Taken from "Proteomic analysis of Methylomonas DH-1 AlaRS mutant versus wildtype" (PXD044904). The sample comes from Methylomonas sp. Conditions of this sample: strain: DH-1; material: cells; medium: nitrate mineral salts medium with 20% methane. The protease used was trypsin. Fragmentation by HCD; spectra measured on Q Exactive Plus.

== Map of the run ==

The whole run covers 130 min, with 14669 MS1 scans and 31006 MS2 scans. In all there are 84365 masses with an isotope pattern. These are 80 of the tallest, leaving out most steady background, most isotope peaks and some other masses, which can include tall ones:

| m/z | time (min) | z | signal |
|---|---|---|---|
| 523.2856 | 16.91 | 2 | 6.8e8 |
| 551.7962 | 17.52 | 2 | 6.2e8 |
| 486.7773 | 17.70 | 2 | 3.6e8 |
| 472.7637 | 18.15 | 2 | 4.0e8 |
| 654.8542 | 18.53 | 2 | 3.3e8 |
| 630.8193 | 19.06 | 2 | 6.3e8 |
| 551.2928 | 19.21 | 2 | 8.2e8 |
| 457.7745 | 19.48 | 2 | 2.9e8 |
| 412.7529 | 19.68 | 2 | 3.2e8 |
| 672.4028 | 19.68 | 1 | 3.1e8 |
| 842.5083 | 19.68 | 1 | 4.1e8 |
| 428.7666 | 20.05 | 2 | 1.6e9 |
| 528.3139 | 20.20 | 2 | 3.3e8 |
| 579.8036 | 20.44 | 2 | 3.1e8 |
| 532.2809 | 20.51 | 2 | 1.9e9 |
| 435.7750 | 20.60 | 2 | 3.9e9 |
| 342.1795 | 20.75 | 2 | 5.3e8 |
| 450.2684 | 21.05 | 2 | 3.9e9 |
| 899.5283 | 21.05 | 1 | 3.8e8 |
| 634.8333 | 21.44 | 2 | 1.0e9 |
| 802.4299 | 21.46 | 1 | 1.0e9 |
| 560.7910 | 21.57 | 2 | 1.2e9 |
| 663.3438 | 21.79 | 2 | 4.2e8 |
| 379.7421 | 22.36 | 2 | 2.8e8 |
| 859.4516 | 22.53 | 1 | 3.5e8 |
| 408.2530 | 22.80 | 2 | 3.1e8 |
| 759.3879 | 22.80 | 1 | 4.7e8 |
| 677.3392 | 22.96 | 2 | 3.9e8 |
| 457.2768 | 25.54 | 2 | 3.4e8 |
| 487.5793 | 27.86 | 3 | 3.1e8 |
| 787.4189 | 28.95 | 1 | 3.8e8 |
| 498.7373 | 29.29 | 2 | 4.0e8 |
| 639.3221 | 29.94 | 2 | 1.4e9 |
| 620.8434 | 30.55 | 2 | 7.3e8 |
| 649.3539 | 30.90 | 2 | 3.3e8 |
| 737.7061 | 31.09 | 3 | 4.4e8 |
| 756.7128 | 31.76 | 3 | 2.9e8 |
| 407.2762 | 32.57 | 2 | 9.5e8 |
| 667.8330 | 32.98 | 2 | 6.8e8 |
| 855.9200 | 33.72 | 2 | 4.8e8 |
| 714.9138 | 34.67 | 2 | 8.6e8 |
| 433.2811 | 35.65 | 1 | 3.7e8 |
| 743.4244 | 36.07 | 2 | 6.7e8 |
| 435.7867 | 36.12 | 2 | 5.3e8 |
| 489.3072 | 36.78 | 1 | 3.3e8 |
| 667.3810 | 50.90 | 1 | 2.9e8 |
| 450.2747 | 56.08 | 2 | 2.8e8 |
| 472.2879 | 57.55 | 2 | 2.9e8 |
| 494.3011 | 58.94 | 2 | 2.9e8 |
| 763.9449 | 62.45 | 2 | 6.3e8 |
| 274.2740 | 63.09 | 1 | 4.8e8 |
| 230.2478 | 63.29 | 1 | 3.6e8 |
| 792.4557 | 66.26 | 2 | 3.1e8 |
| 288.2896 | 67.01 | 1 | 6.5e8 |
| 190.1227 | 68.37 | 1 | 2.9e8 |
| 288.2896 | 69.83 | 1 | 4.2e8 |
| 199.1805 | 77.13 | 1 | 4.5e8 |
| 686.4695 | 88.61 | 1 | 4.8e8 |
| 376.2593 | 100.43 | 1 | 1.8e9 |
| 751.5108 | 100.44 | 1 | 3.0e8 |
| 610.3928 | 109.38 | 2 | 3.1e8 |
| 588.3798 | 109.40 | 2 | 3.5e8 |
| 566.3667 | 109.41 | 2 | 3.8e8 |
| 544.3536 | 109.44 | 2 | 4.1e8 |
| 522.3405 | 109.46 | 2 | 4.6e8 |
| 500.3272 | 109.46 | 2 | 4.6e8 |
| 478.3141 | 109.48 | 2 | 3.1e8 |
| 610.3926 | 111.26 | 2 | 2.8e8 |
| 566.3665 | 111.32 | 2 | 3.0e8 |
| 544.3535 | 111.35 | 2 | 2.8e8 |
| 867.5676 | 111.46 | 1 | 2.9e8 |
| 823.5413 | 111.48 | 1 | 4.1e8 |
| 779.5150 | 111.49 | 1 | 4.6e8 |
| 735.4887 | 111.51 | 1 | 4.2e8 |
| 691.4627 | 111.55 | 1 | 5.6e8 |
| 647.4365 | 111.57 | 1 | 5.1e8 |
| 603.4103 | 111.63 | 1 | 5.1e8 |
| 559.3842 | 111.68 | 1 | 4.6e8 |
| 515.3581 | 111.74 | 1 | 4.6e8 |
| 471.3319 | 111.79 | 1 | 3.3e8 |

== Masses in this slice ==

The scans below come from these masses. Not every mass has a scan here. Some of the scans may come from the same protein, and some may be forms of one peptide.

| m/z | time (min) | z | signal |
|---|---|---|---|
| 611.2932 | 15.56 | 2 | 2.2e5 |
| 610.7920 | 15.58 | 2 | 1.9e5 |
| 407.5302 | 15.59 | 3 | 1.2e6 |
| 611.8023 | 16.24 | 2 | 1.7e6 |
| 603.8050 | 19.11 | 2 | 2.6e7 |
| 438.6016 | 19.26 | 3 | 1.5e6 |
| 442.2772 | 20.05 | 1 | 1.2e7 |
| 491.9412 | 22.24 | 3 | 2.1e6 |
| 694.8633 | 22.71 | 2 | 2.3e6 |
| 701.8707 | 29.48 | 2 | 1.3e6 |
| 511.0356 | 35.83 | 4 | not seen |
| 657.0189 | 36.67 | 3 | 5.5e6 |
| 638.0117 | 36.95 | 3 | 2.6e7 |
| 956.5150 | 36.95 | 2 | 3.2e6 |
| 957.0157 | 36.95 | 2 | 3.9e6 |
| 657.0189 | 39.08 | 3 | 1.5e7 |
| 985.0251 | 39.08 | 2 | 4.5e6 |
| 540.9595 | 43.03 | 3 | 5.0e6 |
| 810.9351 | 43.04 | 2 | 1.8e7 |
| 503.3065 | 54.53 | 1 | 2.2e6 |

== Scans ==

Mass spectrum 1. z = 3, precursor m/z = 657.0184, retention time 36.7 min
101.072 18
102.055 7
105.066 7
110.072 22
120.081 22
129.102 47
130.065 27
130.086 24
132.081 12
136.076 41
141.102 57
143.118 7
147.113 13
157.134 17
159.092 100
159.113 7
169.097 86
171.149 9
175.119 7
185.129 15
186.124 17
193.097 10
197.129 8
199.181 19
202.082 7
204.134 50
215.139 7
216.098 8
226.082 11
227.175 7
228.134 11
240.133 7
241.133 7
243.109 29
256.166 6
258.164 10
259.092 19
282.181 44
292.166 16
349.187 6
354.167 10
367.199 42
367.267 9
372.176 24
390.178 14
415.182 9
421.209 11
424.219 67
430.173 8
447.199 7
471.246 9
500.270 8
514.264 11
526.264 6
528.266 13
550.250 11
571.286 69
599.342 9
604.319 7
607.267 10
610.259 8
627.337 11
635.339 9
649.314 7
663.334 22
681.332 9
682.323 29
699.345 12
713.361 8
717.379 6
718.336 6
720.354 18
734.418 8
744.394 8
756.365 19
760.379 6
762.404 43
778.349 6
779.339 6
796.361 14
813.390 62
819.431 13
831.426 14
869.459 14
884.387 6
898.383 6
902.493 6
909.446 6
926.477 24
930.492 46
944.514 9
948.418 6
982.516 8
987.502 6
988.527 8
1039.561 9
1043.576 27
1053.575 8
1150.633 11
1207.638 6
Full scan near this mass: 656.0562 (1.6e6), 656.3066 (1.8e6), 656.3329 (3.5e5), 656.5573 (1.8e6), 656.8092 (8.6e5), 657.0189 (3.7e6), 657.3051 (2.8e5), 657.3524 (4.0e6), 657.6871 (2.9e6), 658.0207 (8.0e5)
Fragment annotation: no ion series assigned
Rank 1: not identified

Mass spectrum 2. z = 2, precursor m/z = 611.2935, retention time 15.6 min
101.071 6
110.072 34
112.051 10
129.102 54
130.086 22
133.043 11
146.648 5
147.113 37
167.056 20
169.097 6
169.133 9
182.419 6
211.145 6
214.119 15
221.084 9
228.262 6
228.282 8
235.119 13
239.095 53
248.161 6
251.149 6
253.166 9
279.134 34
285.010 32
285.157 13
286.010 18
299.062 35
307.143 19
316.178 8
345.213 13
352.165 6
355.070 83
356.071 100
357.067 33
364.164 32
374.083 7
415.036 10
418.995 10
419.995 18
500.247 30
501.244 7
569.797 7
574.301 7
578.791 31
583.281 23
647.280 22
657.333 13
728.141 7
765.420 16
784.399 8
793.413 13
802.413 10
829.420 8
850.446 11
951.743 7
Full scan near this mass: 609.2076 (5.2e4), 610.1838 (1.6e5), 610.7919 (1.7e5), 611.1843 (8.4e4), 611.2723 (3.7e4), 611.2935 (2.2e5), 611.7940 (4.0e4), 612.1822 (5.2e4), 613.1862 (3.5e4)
Fragment annotation:
y1 +K 147.113
y2 +C(+57.02) 307.143
y3 +G 364.164
y5 +PI 574.301
b4 500.247
b5 +M(+15.99) 647.280
y1-H2O 129.102
y1-NH3 130.086
y6-CH4SO 657.333
b2-NH3 253.166
b5-CH4SO 583.281
b8-CH4SO 850.446
precursor-CH4SO 2+ 578.791
Imm-C(cam) 133.043
Rank 1: IRDDM(+15.99)PIGC(+57.02)K with an M+1 precursor
Match probability: 0.99
From: Large ribosomal subunit protein uL5 (rplE, A0A177N2X4, Methylomonas koyamae)

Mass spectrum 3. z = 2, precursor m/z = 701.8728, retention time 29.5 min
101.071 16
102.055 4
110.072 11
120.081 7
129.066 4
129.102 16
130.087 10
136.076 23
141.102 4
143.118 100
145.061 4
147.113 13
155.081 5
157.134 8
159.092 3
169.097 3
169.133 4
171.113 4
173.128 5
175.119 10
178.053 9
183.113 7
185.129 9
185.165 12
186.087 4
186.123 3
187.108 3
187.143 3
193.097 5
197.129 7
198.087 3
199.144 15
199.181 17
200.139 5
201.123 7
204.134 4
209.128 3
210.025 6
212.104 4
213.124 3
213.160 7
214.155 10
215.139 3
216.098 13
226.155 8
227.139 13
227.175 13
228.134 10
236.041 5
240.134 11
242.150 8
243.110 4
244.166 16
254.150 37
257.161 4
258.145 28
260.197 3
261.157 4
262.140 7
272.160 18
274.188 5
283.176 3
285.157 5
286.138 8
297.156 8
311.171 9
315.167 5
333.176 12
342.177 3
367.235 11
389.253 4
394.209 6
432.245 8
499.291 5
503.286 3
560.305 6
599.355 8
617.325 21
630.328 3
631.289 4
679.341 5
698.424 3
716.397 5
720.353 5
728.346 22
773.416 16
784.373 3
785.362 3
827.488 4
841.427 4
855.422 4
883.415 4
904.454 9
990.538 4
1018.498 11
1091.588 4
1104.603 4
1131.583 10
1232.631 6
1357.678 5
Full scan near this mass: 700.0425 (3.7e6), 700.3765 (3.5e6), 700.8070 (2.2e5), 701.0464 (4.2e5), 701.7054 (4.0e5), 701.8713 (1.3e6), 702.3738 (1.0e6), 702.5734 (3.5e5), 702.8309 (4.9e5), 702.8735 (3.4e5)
Fragment annotation:
y1 +K 147.113
y2 +D 262.140
y3 +A 333.176
y4 +V 432.245
y5 +A 503.286
y6 +G 560.305
y7 +G 617.325
y8 +V 716.397
y9 +G 773.416
y10 +M 904.454
y11 +N 1018.498
y12 +L 1131.583
y13 +T 1232.631
b1 +(+57.02)-I 171.113
b2 +T 272.160
b4 +LN 499.291
b5 +M 630.328
y1-H2O 129.102
y1-NH3 130.087
y3-H2O 315.167
b2-H2O 254.150
b3-H2O 367.235
a1 143.118
a2 244.166
internal GGA 186.087
internal GAV 228.134
internal AVA 242.150
internal VGGA 285.157
internal VAD 286.138
Rank 1: (+57.02)-ITLNMGVGGAVADK
Match probability: 0.90
From: Large ribosomal subunit protein uL5 (rplE, A0A177N2X4, Methylomonas koyamae)

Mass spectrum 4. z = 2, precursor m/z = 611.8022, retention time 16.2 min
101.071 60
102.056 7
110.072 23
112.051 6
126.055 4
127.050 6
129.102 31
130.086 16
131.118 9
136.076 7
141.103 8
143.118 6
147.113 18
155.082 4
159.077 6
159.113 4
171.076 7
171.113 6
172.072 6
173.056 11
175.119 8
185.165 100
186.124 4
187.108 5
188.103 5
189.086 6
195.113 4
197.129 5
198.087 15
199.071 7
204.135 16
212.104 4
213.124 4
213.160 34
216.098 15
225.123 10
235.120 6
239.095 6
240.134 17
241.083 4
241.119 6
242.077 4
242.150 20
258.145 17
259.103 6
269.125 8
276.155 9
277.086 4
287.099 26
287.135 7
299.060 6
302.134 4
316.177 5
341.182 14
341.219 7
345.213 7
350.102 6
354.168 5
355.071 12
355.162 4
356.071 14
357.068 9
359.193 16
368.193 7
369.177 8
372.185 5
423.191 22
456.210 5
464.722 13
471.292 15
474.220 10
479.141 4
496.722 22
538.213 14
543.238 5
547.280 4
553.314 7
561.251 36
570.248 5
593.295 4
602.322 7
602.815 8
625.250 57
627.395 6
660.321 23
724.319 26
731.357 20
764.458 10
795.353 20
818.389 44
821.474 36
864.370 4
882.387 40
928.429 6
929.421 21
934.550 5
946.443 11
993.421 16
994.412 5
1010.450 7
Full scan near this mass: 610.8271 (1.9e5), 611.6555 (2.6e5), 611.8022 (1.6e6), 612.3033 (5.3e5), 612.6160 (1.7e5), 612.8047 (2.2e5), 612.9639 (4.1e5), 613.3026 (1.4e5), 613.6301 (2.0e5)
Fragment annotation:
y1 +K 147.113
y2 +E 276.155
y3 +M(+15.99) 423.191
y4 +D 538.213
y5 +S 625.250
y6 +V 724.319
y7 +A 795.353
y8 +S 882.387
y9 +Q 1010.450
b2 +VL 213.160
b3 +Q 341.219
y1-H2O 129.102
y1-NH3 130.086
y2-H2O 258.145
y3-CH4SO 359.193
y4-CH4SO 474.220
y5-CH4SO 561.251
y6-CH4SO 660.321
y7-CH4SO 731.357
y8-CH4SO 818.389
y8-H2O 864.370
y9-CH4SO 946.443
y9-NH3 993.421
y9-H2O 2+ 496.722
a2 185.165
internal QSA-H2O 269.125
internal QSA 287.135
internal VSD 302.134
internal SDM(+15.99) 350.102
internal SDM(+15.99)E 479.141
Imm-Q 101.071
Imm-E 102.056
Rank 1: VLQSAVSDM(+15.99)EK
Match probability: 0.99
From: Large ribosomal subunit protein uL5 (rplE, A0A177N2X4, Methylomonas koyamae)

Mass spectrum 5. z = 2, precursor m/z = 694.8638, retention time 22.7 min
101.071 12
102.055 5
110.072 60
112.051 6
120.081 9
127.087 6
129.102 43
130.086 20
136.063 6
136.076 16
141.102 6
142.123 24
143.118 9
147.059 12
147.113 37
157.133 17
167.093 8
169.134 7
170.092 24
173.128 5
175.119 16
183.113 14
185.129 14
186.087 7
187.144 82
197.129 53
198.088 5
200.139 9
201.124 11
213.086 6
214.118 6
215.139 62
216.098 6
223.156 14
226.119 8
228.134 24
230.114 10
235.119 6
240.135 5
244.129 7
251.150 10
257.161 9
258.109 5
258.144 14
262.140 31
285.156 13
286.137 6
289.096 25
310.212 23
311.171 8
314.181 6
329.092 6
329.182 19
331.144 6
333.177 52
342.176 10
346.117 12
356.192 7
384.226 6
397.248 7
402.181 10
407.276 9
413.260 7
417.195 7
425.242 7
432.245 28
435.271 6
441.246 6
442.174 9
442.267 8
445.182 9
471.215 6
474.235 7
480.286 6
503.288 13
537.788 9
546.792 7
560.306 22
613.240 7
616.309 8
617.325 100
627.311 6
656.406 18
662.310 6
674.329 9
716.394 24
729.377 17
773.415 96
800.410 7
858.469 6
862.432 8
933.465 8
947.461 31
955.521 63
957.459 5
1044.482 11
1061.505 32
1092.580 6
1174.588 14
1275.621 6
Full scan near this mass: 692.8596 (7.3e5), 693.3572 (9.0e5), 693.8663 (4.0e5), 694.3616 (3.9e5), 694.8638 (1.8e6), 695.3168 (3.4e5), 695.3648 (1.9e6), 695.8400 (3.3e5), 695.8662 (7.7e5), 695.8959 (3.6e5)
Fragment annotation: no ion series assigned
Rank 1: none found

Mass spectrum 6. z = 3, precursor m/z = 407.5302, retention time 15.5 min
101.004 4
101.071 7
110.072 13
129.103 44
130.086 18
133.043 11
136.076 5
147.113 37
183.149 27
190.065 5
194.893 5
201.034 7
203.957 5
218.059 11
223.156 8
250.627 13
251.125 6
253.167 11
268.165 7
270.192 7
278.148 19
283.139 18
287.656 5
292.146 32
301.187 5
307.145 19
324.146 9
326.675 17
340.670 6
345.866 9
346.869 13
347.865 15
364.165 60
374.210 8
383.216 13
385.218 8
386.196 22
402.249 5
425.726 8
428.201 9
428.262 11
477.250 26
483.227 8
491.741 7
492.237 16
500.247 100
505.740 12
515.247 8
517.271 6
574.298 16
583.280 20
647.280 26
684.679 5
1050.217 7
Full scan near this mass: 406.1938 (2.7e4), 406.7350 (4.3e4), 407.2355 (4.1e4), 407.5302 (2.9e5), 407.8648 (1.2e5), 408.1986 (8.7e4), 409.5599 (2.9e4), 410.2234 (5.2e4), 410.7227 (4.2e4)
Fragment annotation:
y1 +K 147.113
y2 +C(+57.02) 307.145
y3 +G 364.165
y4 +I 477.250
y5 +P 574.298
y5 2+ 287.656
b2 +IR 270.192
b3 +D 385.218
b4 +D 500.247
b4 2+ 250.627
b5 +M(+15.99) 647.280
b5 2+ 324.146
y1-H2O 129.103
y1-NH3 130.086
b2-NH3 253.167
b4-NH3 483.227
b5-CH4SO 583.280
precursor-CH4SO 3+ 386.196
internal GC(+57.02)-CO 190.065
internal GC(+57.02) 218.059
internal PIG 268.165
Imm-C(cam) 133.043
Rank 1: IRDDM(+15.99)PIGC(+57.02)K
Match probability: 0.99
From: Large ribosomal subunit protein uL5 (rplE, A0A177N2X4, Methylomonas koyamae)

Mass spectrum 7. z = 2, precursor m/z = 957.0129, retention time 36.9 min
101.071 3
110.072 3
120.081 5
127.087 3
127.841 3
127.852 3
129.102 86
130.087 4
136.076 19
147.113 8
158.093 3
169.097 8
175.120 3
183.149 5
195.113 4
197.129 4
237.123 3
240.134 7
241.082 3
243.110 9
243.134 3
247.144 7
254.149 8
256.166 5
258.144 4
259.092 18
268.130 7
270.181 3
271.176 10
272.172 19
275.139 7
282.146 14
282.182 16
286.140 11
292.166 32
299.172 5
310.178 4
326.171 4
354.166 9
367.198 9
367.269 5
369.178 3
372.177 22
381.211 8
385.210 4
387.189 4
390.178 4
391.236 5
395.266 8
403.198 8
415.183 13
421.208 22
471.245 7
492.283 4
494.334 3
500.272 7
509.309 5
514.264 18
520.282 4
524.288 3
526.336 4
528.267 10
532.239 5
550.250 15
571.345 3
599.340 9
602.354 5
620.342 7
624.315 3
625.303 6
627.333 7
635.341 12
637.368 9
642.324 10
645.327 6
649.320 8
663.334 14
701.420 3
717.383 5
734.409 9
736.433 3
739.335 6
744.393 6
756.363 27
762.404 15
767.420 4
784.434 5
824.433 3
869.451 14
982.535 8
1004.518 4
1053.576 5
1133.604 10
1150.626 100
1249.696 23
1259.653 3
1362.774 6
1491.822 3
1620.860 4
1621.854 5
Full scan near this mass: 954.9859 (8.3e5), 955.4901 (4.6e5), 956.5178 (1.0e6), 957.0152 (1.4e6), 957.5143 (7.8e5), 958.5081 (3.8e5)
Fragment annotation:
y1 +K 147.113
y2 +Y 310.178
y3 +G 367.198
y4 +F 514.264
y5 +Q 642.324
y6 +N 756.363
y7 +I 869.451
y8 +L 982.535
y9 +A 1053.576
y10 +P 1150.626
y11 +V 1249.696
y12 +I 1362.774
y13 +E 1491.822
y14 +E 1620.860
b2 +YK 292.166
b3 +E 421.208
b4 +E 550.250
b5 +I 663.334
b6 +V 762.404
y1-H2O 129.102
y1-NH3 130.087
y5-NH3 625.303
y6-NH3 739.335
y10-NH3 1133.604
b2-NH3 275.139
b3-H2O 403.198
b4-H2O 532.239
b5-H2O 645.327
b6-H2O 744.393
a5 635.341
a6 734.409
internal PA 169.097
internal VP 197.129
internal KE-H2O 240.134
internal EE-H2O 241.082
internal NQ 243.110
internal EI 243.134
internal KE 258.144
internal EE 259.092
internal PAL 282.182
internal EEI-H2O 354.166
internal KEE-H2O 369.178
internal EEI 372.177
internal KEE 387.189
internal NQF 390.178
internal PALI 395.266
internal EEIV 471.245
internal KEEI 500.272
internal PALIN 509.309
internal PALINQ 637.368
Imm-Q 101.071
Imm-F 120.081
Imm-Y 136.076
y14 isotope 1621.854
Rank 1: YKEEIVPALINQFGYK with an M+1 precursor
Match probability: 0.99
From: Large ribosomal subunit protein uL5 (rplE, A0A177N2X4, Methylomonas koyamae)

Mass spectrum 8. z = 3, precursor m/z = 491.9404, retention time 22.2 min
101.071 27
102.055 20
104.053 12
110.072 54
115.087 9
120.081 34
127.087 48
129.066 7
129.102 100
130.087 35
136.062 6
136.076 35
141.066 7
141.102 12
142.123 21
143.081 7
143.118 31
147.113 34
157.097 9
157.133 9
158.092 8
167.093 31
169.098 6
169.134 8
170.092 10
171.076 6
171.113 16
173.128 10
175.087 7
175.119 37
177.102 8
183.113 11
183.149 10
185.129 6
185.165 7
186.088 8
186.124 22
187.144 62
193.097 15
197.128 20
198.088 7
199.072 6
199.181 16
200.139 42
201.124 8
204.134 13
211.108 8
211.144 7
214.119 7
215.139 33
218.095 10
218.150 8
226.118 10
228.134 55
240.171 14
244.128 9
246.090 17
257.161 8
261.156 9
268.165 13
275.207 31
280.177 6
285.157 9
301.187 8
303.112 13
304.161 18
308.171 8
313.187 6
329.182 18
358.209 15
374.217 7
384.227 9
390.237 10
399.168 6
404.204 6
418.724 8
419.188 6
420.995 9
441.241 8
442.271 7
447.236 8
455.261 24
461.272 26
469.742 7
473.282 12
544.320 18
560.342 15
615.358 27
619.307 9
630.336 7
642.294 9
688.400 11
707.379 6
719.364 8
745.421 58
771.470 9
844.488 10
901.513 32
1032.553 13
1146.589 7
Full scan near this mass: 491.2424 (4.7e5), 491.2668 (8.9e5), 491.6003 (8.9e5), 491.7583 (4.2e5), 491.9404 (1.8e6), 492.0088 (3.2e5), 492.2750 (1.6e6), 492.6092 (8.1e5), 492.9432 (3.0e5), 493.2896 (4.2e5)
Compared with scan 3, the neutral mass is about 71.07 Da heavier. Shared peaks include scan 3's y1. Shifted by that mass: scan 3's y7 to 688.400, y9 to 844.488.
Fragment annotation:
y1 +K 147.113
y2 +K 275.207
y3 +D 390.237
y4 +A 461.272
y5 +V 560.342
y7 +GA 688.400
y8 +G 745.421
y9 +V 844.488
y10 +G 901.513
y11 +M 1032.553
y12 +N 1146.589
b2 +IT 215.139
b4 +LN 442.271
b6 +MG 630.336
y1-H2O 129.102
y1-NH3 130.087
b2-H2O 197.128
a2 187.144
internal GGA 186.088
internal GVG 214.119
internal GAV 228.134
internal VGGA 285.157
internal NMG 303.112
internal TLN 329.182
Imm-M 104.053
Rank 1: ITLNMGVGGAVADKK
Match probability: 0.99
From: Large ribosomal subunit protein uL5 (rplE, A0A177N2X4, Methylomonas koyamae)

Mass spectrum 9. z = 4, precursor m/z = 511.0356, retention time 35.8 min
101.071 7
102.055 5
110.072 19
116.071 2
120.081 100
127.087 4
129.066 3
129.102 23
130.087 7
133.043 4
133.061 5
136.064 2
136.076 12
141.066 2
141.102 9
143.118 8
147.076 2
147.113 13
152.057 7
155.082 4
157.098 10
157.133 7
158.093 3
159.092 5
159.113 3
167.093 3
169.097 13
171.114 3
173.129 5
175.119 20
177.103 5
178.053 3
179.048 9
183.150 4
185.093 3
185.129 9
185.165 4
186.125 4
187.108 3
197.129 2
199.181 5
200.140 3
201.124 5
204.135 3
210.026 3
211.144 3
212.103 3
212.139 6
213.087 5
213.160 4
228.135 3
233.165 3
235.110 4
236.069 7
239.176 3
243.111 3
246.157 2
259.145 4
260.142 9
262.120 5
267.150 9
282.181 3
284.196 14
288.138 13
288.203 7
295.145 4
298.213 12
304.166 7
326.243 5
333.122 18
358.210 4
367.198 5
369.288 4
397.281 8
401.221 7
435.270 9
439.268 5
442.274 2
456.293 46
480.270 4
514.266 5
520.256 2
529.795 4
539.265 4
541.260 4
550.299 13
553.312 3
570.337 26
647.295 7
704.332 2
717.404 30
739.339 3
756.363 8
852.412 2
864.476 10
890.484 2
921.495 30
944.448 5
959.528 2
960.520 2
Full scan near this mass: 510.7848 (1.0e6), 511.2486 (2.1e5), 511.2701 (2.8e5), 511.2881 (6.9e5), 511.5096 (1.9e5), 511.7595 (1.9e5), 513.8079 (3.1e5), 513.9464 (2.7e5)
Fragment annotation:
y1 +K 147.113
y3 +GY 367.198
y4 +F 514.266
y6 +NQ 756.363
b7 890.484
b9 2+ +PA 529.795
y1-H2O 129.102
y1-NH3 130.087
y2-NH3 2+ 147.076
y6-NH3 739.339
y7-NH3 852.412
internal PAL 282.181
internal ALI 298.213
Imm-Q 101.071
Imm-E 102.055
Imm-F 120.081
Imm-Y 136.076
Rank 1: KYKEEIVPALINQFGYK with an M+1 precursor
Match probability: 0.70
Other possibilities: another sequence or form (0.30)
From: Large ribosomal subunit protein uL5 (rplE, A0A177N2X4, Methylomonas koyamae), if the peptide is right

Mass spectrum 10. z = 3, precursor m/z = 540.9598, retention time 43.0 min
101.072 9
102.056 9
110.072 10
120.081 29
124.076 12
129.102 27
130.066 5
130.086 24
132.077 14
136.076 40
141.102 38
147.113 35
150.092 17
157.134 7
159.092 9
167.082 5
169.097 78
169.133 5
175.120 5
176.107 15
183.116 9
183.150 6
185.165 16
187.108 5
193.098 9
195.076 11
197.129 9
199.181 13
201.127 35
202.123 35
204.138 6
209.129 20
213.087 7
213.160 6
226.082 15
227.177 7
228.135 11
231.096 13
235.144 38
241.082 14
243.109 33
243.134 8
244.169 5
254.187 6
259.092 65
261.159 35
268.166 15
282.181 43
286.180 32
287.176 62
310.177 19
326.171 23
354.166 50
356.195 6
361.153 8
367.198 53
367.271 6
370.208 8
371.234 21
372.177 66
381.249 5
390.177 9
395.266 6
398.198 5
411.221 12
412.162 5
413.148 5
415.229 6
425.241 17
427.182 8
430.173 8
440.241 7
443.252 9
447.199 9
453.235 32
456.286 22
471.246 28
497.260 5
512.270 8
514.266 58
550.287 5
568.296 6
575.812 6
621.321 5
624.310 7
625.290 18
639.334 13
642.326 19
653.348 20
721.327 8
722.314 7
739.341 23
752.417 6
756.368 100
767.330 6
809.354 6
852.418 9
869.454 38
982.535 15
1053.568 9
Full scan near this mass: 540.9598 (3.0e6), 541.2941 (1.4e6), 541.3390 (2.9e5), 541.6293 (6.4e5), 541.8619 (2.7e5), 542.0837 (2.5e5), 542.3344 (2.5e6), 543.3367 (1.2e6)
Fragment annotation:
y1 +K 147.113
y2 +Y 310.177
y3 +G 367.198
y4 +F 514.266
y5 +Q 642.326
y6 +N 756.368
y7 +I 869.454
y8 +L 982.535
y9 +A 1053.568
y10 2+ +P 575.812
b2 +EE 259.092
b3 +I 372.177
b4 +V 471.246
b5 +P 568.296
b6 +A 639.334
b7 +L 752.417
y1-H2O 129.102
y1-NH3 130.086
y6-NH3 739.341
y7-NH3 852.418
b2-H2O 241.082
b3-H2O 354.166
b4-H2O 453.235
b5-H2O 550.287
b6-H2O 621.321
a1 102.056
a2 231.096
a4 443.252
internal PA-CO 141.102
internal PA 169.097
internal VP-CO 169.133
internal IV-CO 185.165
internal VP 197.129
internal LI-CO 199.181
internal IV 213.160
internal LI 227.177
internal IN 228.135
internal NQ 243.109
internal EI 243.134
internal VPA 268.166
internal PAL 282.181
internal INQ 356.195
internal IVPA 381.249
internal NQF 390.177
internal PALI 395.266
internal NQFG 447.199
Imm-Q 101.072
Imm-F 120.081
Imm-Y 136.076
Rank 1: EEIVPALINQFGYK
Match probability: 0.99
From: Large ribosomal subunit protein uL5 (rplE, A0A177N2X4, Methylomonas koyamae)

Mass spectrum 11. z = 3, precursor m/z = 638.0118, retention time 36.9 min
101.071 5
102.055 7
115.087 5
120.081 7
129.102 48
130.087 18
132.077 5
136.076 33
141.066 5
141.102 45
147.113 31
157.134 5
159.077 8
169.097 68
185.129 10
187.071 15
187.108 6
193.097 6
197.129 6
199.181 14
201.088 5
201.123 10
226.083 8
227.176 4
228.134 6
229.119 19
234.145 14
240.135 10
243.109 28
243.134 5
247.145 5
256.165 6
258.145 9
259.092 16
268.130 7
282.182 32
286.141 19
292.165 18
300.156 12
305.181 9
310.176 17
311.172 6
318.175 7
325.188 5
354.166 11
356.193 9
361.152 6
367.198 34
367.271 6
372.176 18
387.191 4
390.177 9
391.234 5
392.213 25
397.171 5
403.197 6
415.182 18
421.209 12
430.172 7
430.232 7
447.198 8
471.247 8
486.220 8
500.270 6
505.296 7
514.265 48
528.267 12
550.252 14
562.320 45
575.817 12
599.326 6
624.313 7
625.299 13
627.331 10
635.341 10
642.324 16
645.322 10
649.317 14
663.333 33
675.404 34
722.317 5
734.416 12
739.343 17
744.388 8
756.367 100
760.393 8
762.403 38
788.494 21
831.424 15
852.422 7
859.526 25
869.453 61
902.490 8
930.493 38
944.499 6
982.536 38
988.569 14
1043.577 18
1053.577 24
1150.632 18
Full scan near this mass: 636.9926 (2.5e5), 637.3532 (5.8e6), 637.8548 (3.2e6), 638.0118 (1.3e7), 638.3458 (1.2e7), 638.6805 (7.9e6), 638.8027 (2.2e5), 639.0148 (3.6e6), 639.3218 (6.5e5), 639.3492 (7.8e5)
Against scan 10, the neutral mass is about 291.16 Da heavier. The peaks in common include scan 10's y3, y4, y5, y6, y7, y8, y9 and y10 2+. Shifted by that mass: scan 10's b2 to 550.252 (b4 here), b3 to 663.333 (b5 here), b4 to 762.403 (b6 here), b6 to 930.493 (b8 here), b7 to 1043.577 (b9 here).
Fragment annotation:
y1 +K 147.113
y2 +Y 310.176
y3 +G 367.198
y4 +F 514.265
y5 +Q 642.324
y6 +N 756.367
y7 +I 869.453
y8 +L 982.536
y9 +A 1053.577
y10 +P 1150.632
y10 2+ 575.817
b2 +YK 292.165
b3 +E 421.209
b4 +E 550.252
b5 +I 663.333
b6 +V 762.403
b7 2+ +P 430.232
b8 +A 930.493
b9 +L 1043.577
y1-H2O 129.102
y1-NH3 130.087
y5-NH3 625.299
y6-NH3 739.343
y7-NH3 852.422
b3-H2O 403.197
b5-H2O 645.322
b6-H2O 744.388
a5 635.341
internal PA-CO 141.102
internal AL-CO 157.134
internal PA 169.097
internal AL 185.129
internal VP 197.129
internal LI-CO 199.181
internal LI 227.176
internal IN 228.134
internal KE-H2O 240.135
internal NQ 243.109
internal EI 243.134
internal KE 258.145
internal EE 259.092
internal PAL 282.182
internal EEI-H2O 354.166
internal INQ 356.193
internal EEI 372.176
internal NQF 390.177
internal NQFG 447.198
internal EEIV 471.247
internal KEEI 500.270
Imm-Q 101.071
Imm-E 102.055
Imm-F 120.081
Imm-Y 136.076
Rank 1: YKEEIVPALINQFGYK
Match probability: 0.99
From: Large ribosomal subunit protein uL5 (rplE, A0A177N2X4, Methylomonas koyamae)
Probably co-isolated: ADVEALLGLSASK, charge 2, m/z 637.35; its peaks: b2 187.071, y2 234.145, b3 286.141, y3 305.181, y4 392.213, b4 415.182, b5 486.220, y5 505.296, y6 562.320, y7 675.404, y9 859.526, y10 988.569

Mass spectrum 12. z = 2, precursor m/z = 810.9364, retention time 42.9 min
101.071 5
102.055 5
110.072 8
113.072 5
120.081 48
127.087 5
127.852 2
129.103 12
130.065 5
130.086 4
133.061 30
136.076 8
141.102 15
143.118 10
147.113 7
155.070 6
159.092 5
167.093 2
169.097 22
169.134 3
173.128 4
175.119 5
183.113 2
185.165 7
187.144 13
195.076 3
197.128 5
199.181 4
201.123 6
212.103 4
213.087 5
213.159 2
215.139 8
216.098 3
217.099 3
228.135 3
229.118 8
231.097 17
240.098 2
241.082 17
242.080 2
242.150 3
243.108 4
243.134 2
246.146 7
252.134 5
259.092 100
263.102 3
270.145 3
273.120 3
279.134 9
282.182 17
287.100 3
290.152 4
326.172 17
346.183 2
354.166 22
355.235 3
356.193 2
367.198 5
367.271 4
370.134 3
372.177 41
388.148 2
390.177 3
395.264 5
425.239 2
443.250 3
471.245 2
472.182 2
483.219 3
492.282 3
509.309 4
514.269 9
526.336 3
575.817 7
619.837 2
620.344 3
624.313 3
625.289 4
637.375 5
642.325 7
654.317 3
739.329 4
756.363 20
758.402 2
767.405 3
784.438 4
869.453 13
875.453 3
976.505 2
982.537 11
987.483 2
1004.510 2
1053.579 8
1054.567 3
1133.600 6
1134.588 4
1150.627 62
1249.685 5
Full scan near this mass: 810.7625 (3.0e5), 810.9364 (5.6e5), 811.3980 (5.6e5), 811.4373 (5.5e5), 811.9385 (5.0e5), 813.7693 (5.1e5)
Same neutral mass as scan 10, at another charge and at about the same time. Recurring here: that scan's y3, y4, y5, y6, y7, y8, y9 and y10 2+.
Fragment annotation:
y1 +K 147.113
y3 +GY 367.198
y4 +F 514.269
y5 +Q 642.325
y6 +N 756.363
y7 +I 869.453
y8 +L 982.537
y9 +A 1053.579
y10 +P 1150.627
y10 2+ 575.817
y11 +V 1249.685
b2 +EE 259.092
b3 +I 372.177
b4 +V 471.245
y1-H2O 129.103
y1-NH3 130.086
y10-NH3 1133.600
b2-H2O 241.082
b3-H2O 354.166
a1 102.055
a2 231.097
a4 443.250
internal PA-CO 141.102
internal PA 169.097
internal VP-CO 169.134
internal IV-CO 185.165
internal VP 197.128
internal IV 213.159
internal EI-CO 215.139
internal IN 228.135
internal NQ 243.108
internal EI 243.134
internal PAL 282.182
internal INQ 356.193
internal NQF 390.177
internal PALI 395.264
internal PALIN 509.309
Imm-Q 101.071
Imm-F 120.081
Imm-Y 136.076
Rank 1: EEIVPALINQFGYK
Match probability: 0.99
From: Large ribosomal subunit protein uL5 (rplE, A0A177N2X4, Methylomonas koyamae)

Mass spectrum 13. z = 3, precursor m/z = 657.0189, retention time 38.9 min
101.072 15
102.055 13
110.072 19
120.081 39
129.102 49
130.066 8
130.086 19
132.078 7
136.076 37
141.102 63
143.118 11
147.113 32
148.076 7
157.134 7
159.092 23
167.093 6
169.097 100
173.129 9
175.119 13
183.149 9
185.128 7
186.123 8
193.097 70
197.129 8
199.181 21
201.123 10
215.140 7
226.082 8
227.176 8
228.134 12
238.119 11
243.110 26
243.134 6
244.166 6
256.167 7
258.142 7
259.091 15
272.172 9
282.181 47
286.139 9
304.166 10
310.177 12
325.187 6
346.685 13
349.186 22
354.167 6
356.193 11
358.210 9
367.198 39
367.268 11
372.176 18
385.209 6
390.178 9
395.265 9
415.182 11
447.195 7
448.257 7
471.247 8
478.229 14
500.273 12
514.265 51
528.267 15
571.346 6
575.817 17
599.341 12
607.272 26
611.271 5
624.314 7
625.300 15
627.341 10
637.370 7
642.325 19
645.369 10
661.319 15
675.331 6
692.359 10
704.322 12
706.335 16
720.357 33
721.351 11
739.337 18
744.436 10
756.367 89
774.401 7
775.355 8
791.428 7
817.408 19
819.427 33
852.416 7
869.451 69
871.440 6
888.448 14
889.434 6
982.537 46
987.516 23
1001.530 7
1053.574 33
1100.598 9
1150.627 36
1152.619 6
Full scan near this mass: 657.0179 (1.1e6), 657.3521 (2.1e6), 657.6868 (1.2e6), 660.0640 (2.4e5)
Relative to scan 11, the neutral mass is about 57.02 Da heavier. The peaks in common include that scan's y4, y5, y6, y7, y8, y9, y10 and y10 2+. Shifted by that mass: that scan's b2 to 349.186, b3 to 478.229, b4 to 607.272, b5 to 720.357, b6 to 819.427.
Fragment annotation:
y1 +K 147.113
y2 +Y 310.177
y3 +G 367.198
y4 +F 514.265
y5 +Q 642.325
y6 +N 756.367
y7 +I 869.451
y8 +L 982.537
y9 +A 1053.574
y10 +P 1150.627
y10 2+ 575.817
b2 +(+57.02)-YK 349.186
b3 +E 478.229
b4 +E 607.272
b5 +I 720.357
b6 +V 819.427
b8 +PA 987.516
b9 +L 1100.598
y1-H2O 129.102
y1-NH3 130.086
y5-NH3 625.300
y6-NH3 739.337
a1 193.097
a5 692.359
a6 791.428
internal PA-CO 141.102
internal AL-CO 157.134
internal PA 169.097
internal AL 185.128
internal VP 197.129
internal LI-CO 199.181
internal EI-CO 215.140
internal LI 227.176
internal IN 228.134
internal NQ 243.110
internal EI 243.134
internal EE 259.091
internal PAL 282.181
internal EEI-H2O 354.167
internal INQ 356.193
internal EEI 372.176
internal NQF 390.178
internal PALI 395.265
internal EEIV 471.247
internal KEEI 500.273
internal PALINQ 637.370
Imm-Q 101.072
Imm-E 102.055
Imm-F 120.081
Imm-Y 136.076
Rank 1: (+57.02)-YKEEIVPALINQFGYK
Match probability: 0.65
Other possibilities: YK(+57.02)EEIVPALINQFGYK (0.05); another sequence or form (0.30)
From: Large ribosomal subunit protein uL5 (rplE, A0A177N2X4, Methylomonas koyamae), if the peptide is right

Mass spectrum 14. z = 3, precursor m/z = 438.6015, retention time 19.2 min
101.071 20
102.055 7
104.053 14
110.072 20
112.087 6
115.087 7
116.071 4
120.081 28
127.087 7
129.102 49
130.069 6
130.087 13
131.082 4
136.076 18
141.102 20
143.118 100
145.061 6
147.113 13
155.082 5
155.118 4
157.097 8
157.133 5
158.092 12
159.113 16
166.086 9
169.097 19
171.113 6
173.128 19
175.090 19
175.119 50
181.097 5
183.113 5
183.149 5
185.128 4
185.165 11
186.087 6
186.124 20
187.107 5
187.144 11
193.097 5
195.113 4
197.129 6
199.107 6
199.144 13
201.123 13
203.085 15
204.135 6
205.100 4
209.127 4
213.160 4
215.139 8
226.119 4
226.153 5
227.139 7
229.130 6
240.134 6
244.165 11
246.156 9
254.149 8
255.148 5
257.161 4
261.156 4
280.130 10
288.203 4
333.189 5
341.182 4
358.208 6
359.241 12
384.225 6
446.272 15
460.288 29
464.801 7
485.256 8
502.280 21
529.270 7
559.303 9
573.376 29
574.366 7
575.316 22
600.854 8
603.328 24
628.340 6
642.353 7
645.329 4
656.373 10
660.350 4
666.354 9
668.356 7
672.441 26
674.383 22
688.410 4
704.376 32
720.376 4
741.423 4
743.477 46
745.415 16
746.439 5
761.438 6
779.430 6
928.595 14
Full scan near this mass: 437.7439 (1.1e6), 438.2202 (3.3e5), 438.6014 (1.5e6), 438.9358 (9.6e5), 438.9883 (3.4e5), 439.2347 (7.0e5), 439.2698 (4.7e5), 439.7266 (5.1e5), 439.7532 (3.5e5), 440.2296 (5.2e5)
Fragment annotation:
y1 +R 175.119
y2 +A 246.156
y3 +L 359.241
y4 +T 460.288
y5 +I 573.376
y6 +V 672.441
y7 +A 743.477
y8 +K(+57.02) 928.595
y8 2+ 464.801
y11 2+ +SGQ 600.854
b2 +IS 201.123
b6 642.353
b7 +V 741.423
y1-NH3 158.092
y2-NH3 229.130
b2-H2O 183.113
b3-H2O 240.134
a2 173.128
Imm-Q 101.071
Imm-R-NH3 112.087
Rank 1: ISGQK(+57.02)AVITLAR
Match probability: 0.90
From: Large ribosomal subunit protein uL5 (rplE, A0A177N2X4, Methylomonas koyamae)

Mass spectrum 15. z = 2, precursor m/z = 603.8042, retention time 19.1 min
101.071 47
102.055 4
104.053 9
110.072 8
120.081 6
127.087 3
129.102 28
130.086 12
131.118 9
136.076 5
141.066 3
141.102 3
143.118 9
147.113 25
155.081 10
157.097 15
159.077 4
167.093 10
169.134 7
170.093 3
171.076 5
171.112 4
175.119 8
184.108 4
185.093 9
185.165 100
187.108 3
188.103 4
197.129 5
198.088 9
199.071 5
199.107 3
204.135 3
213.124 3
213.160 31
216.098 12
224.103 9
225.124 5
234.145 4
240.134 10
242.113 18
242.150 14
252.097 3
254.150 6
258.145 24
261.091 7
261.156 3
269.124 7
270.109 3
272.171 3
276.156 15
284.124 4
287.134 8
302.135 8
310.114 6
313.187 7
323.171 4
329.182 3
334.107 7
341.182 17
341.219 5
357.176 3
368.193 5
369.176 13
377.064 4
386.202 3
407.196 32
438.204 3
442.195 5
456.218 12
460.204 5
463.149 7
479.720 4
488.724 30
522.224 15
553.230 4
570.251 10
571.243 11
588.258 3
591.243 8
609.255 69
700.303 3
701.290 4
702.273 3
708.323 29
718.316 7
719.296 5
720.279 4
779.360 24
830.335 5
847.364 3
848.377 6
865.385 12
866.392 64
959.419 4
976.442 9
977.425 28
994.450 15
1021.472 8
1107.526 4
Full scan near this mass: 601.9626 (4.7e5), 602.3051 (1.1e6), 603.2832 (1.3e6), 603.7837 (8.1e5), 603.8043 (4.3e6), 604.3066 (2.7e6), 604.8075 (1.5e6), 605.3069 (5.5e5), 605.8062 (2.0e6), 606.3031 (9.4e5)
Against scan 4, this peptide measures about 16.00 Da lighter. The peaks in common include scan 4's b2, b3, y1 and y2. Moved by the same mass: that scan's y3 to 407.196, y4 to 522.224, y5 to 609.255, y6 to 708.323, y7 to 779.360.
Fragment annotation:
y1 +K 147.113
y2 +E 276.156
y3 +M 407.196
y4 +D 522.224
y5 +S 609.255
y6 +V 708.323
y7 +A 779.360
y8 +S 866.392
y9 +Q 994.450
y10 +L 1107.526
b2 +VL 213.160
b3 +Q 341.219
y1-H2O 129.102
y1-NH3 130.086
y2-H2O 258.145
y5-H2O 591.243
y8-H2O 848.377
y9-H2O 976.442
y9-NH3 977.425
y9-H2O 2+ 488.724
a2 185.165
internal SA-H2O 141.066
internal AV-CO 143.118
internal SA 159.077
internal AV 171.112
internal VS 187.108
internal QS-CO 188.103
internal QS-H2O 198.088
internal QS 216.098
internal LQ 242.150
internal ME 261.091
internal QSA-H2O 269.124
internal VSD-H2O 284.124
internal QSA 287.134
internal VSD 302.135
internal LQS 329.182
internal SDM 334.107
internal QSAV 386.202
internal SDME 463.149
Imm-Q 101.071
Imm-E 102.055
Imm-M 104.053
Rank 1: VLQSAVSDMEK
Match probability: 0.99
From: Large ribosomal subunit protein uL5 (rplE, A0A177N2X4, Methylomonas koyamae)

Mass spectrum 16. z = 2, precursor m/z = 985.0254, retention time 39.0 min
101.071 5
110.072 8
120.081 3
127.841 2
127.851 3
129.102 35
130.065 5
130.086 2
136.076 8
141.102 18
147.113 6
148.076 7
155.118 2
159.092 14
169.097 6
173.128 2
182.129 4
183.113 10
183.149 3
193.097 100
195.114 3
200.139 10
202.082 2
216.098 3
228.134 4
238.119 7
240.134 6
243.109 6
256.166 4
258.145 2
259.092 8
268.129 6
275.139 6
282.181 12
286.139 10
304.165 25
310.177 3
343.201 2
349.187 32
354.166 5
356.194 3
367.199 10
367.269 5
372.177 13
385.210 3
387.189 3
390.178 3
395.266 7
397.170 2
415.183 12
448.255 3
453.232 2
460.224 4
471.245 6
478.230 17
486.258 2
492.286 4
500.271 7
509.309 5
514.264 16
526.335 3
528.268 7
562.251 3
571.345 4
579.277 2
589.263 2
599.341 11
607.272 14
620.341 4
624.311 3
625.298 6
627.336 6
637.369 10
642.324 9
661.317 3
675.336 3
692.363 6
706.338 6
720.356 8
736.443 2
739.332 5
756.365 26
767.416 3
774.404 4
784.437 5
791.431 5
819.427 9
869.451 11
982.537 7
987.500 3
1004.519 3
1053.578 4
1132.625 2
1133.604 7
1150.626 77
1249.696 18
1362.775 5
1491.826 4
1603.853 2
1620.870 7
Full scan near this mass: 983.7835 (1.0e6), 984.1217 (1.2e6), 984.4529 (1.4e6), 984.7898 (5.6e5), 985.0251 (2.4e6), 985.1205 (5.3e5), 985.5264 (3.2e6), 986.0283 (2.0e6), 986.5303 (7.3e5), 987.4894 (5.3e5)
Compared with scan 11, this peptide measures about 57.02 Da heavier. The peaks in common include scan 11's y3, y4, y5, y6, y7, y8, y9 and y10. Shifted by that mass: scan 11's b2 to 349.187, b3 to 478.230, b4 to 607.272, b5 to 720.356, b6 to 819.427.
Fragment annotation:
y1 +K 147.113
y2 +Y 310.177
y3 +G 367.199
y4 +F 514.264
y5 +Q 642.324
y6 +N 756.365
y7 +I 869.451
y8 +L 982.537
y9 +A 1053.578
y10 +P 1150.626
y11 +V 1249.696
y12 +I 1362.775
y13 +E 1491.826
y14 +E 1620.870
b2 +(+57.02)-YK 349.187
b3 +E 478.230
b4 +E 607.272
b5 +I 720.356
b6 +V 819.427
y1-H2O 129.102
y1-NH3 130.086
y5-NH3 625.298
y6-NH3 739.332
y10-NH3 1133.604
y14-NH3 1603.853
b3-H2O 460.224
b4-H2O 589.263
a1 193.097
a4 579.277
a5 692.363
a6 791.431
internal PA-CO 141.102
internal PA 169.097
internal IN-CO 200.139
internal IN 228.134
internal KE-H2O 240.134
internal NQ 243.109
internal KE 258.145
internal EE 259.092
internal PAL 282.181
internal EEI-H2O 354.166
internal INQ 356.194
internal EEI 372.177
internal KEE 387.189
internal NQF 390.178
internal PALI 395.266
internal EEIV 471.245
internal KEEI 500.271
internal PALIN 509.309
internal PALINQ 637.369
Imm-Q 101.071
Imm-F 120.081
Imm-Y 136.076
Rank 1: (+57.02)-YKEEIVPALINQFGYK
Match probability: 0.75
Other possibilities: another sequence or form (0.25)
From: Large ribosomal subunit protein uL5 (rplE, A0A177N2X4, Methylomonas koyamae), if the peptide is right

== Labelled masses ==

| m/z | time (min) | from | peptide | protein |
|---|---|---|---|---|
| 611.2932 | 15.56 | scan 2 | IRDDM(+15.99)PIGC(+57.02)K with an M+1 precursor | rplE |
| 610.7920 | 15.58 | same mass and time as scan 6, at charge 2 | IRDDM(+15.99)PIGC(+57.02)K | rplE |
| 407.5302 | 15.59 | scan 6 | IRDDM(+15.99)PIGC(+57.02)K | rplE |
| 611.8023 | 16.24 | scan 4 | VLQSAVSDM(+15.99)EK | rplE |
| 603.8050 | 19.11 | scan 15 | VLQSAVSDMEK | rplE |
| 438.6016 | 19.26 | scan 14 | ISGQK(+57.02)AVITLAR | rplE |
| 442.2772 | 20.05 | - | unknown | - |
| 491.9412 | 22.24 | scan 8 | ITLNMGVGGAVADKK | rplE |
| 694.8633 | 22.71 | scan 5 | unknown | - |
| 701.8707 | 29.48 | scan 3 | (+57.02)-ITLNMGVGGAVADK | rplE |
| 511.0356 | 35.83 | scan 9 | KYKEEIVPALINQFGYK with an M+1 precursor (uncertain) | rplE, if the peptide is right |
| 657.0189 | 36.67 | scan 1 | unknown | - |
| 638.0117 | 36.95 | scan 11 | YKEEIVPALINQFGYK | rplE |
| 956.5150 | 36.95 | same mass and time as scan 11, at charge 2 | YKEEIVPALINQFGYK | rplE |
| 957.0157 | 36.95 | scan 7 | YKEEIVPALINQFGYK with an M+1 precursor | rplE |
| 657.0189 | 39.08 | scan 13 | (+57.02)-YKEEIVPALINQFGYK (uncertain) | rplE, if the peptide is right |
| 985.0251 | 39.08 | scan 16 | (+57.02)-YKEEIVPALINQFGYK (uncertain) | rplE, if the peptide is right |
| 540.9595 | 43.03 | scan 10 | EEIVPALINQFGYK | rplE |
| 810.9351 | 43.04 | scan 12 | EEIVPALINQFGYK | rplE |
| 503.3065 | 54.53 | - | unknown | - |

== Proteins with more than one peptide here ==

- Scans 2, 3, 4, 6, 7, 8, 10, 11, 12, 14 and 15: 7 peptides of Large ribosomal subunit protein uL5 (rplE, A0A177N2X4, Methylomonas koyamae). These scans cover residues 8-23, 34-71 and 79-88 of its 179 residues. Scans 9, 13 and 16 may belong here too.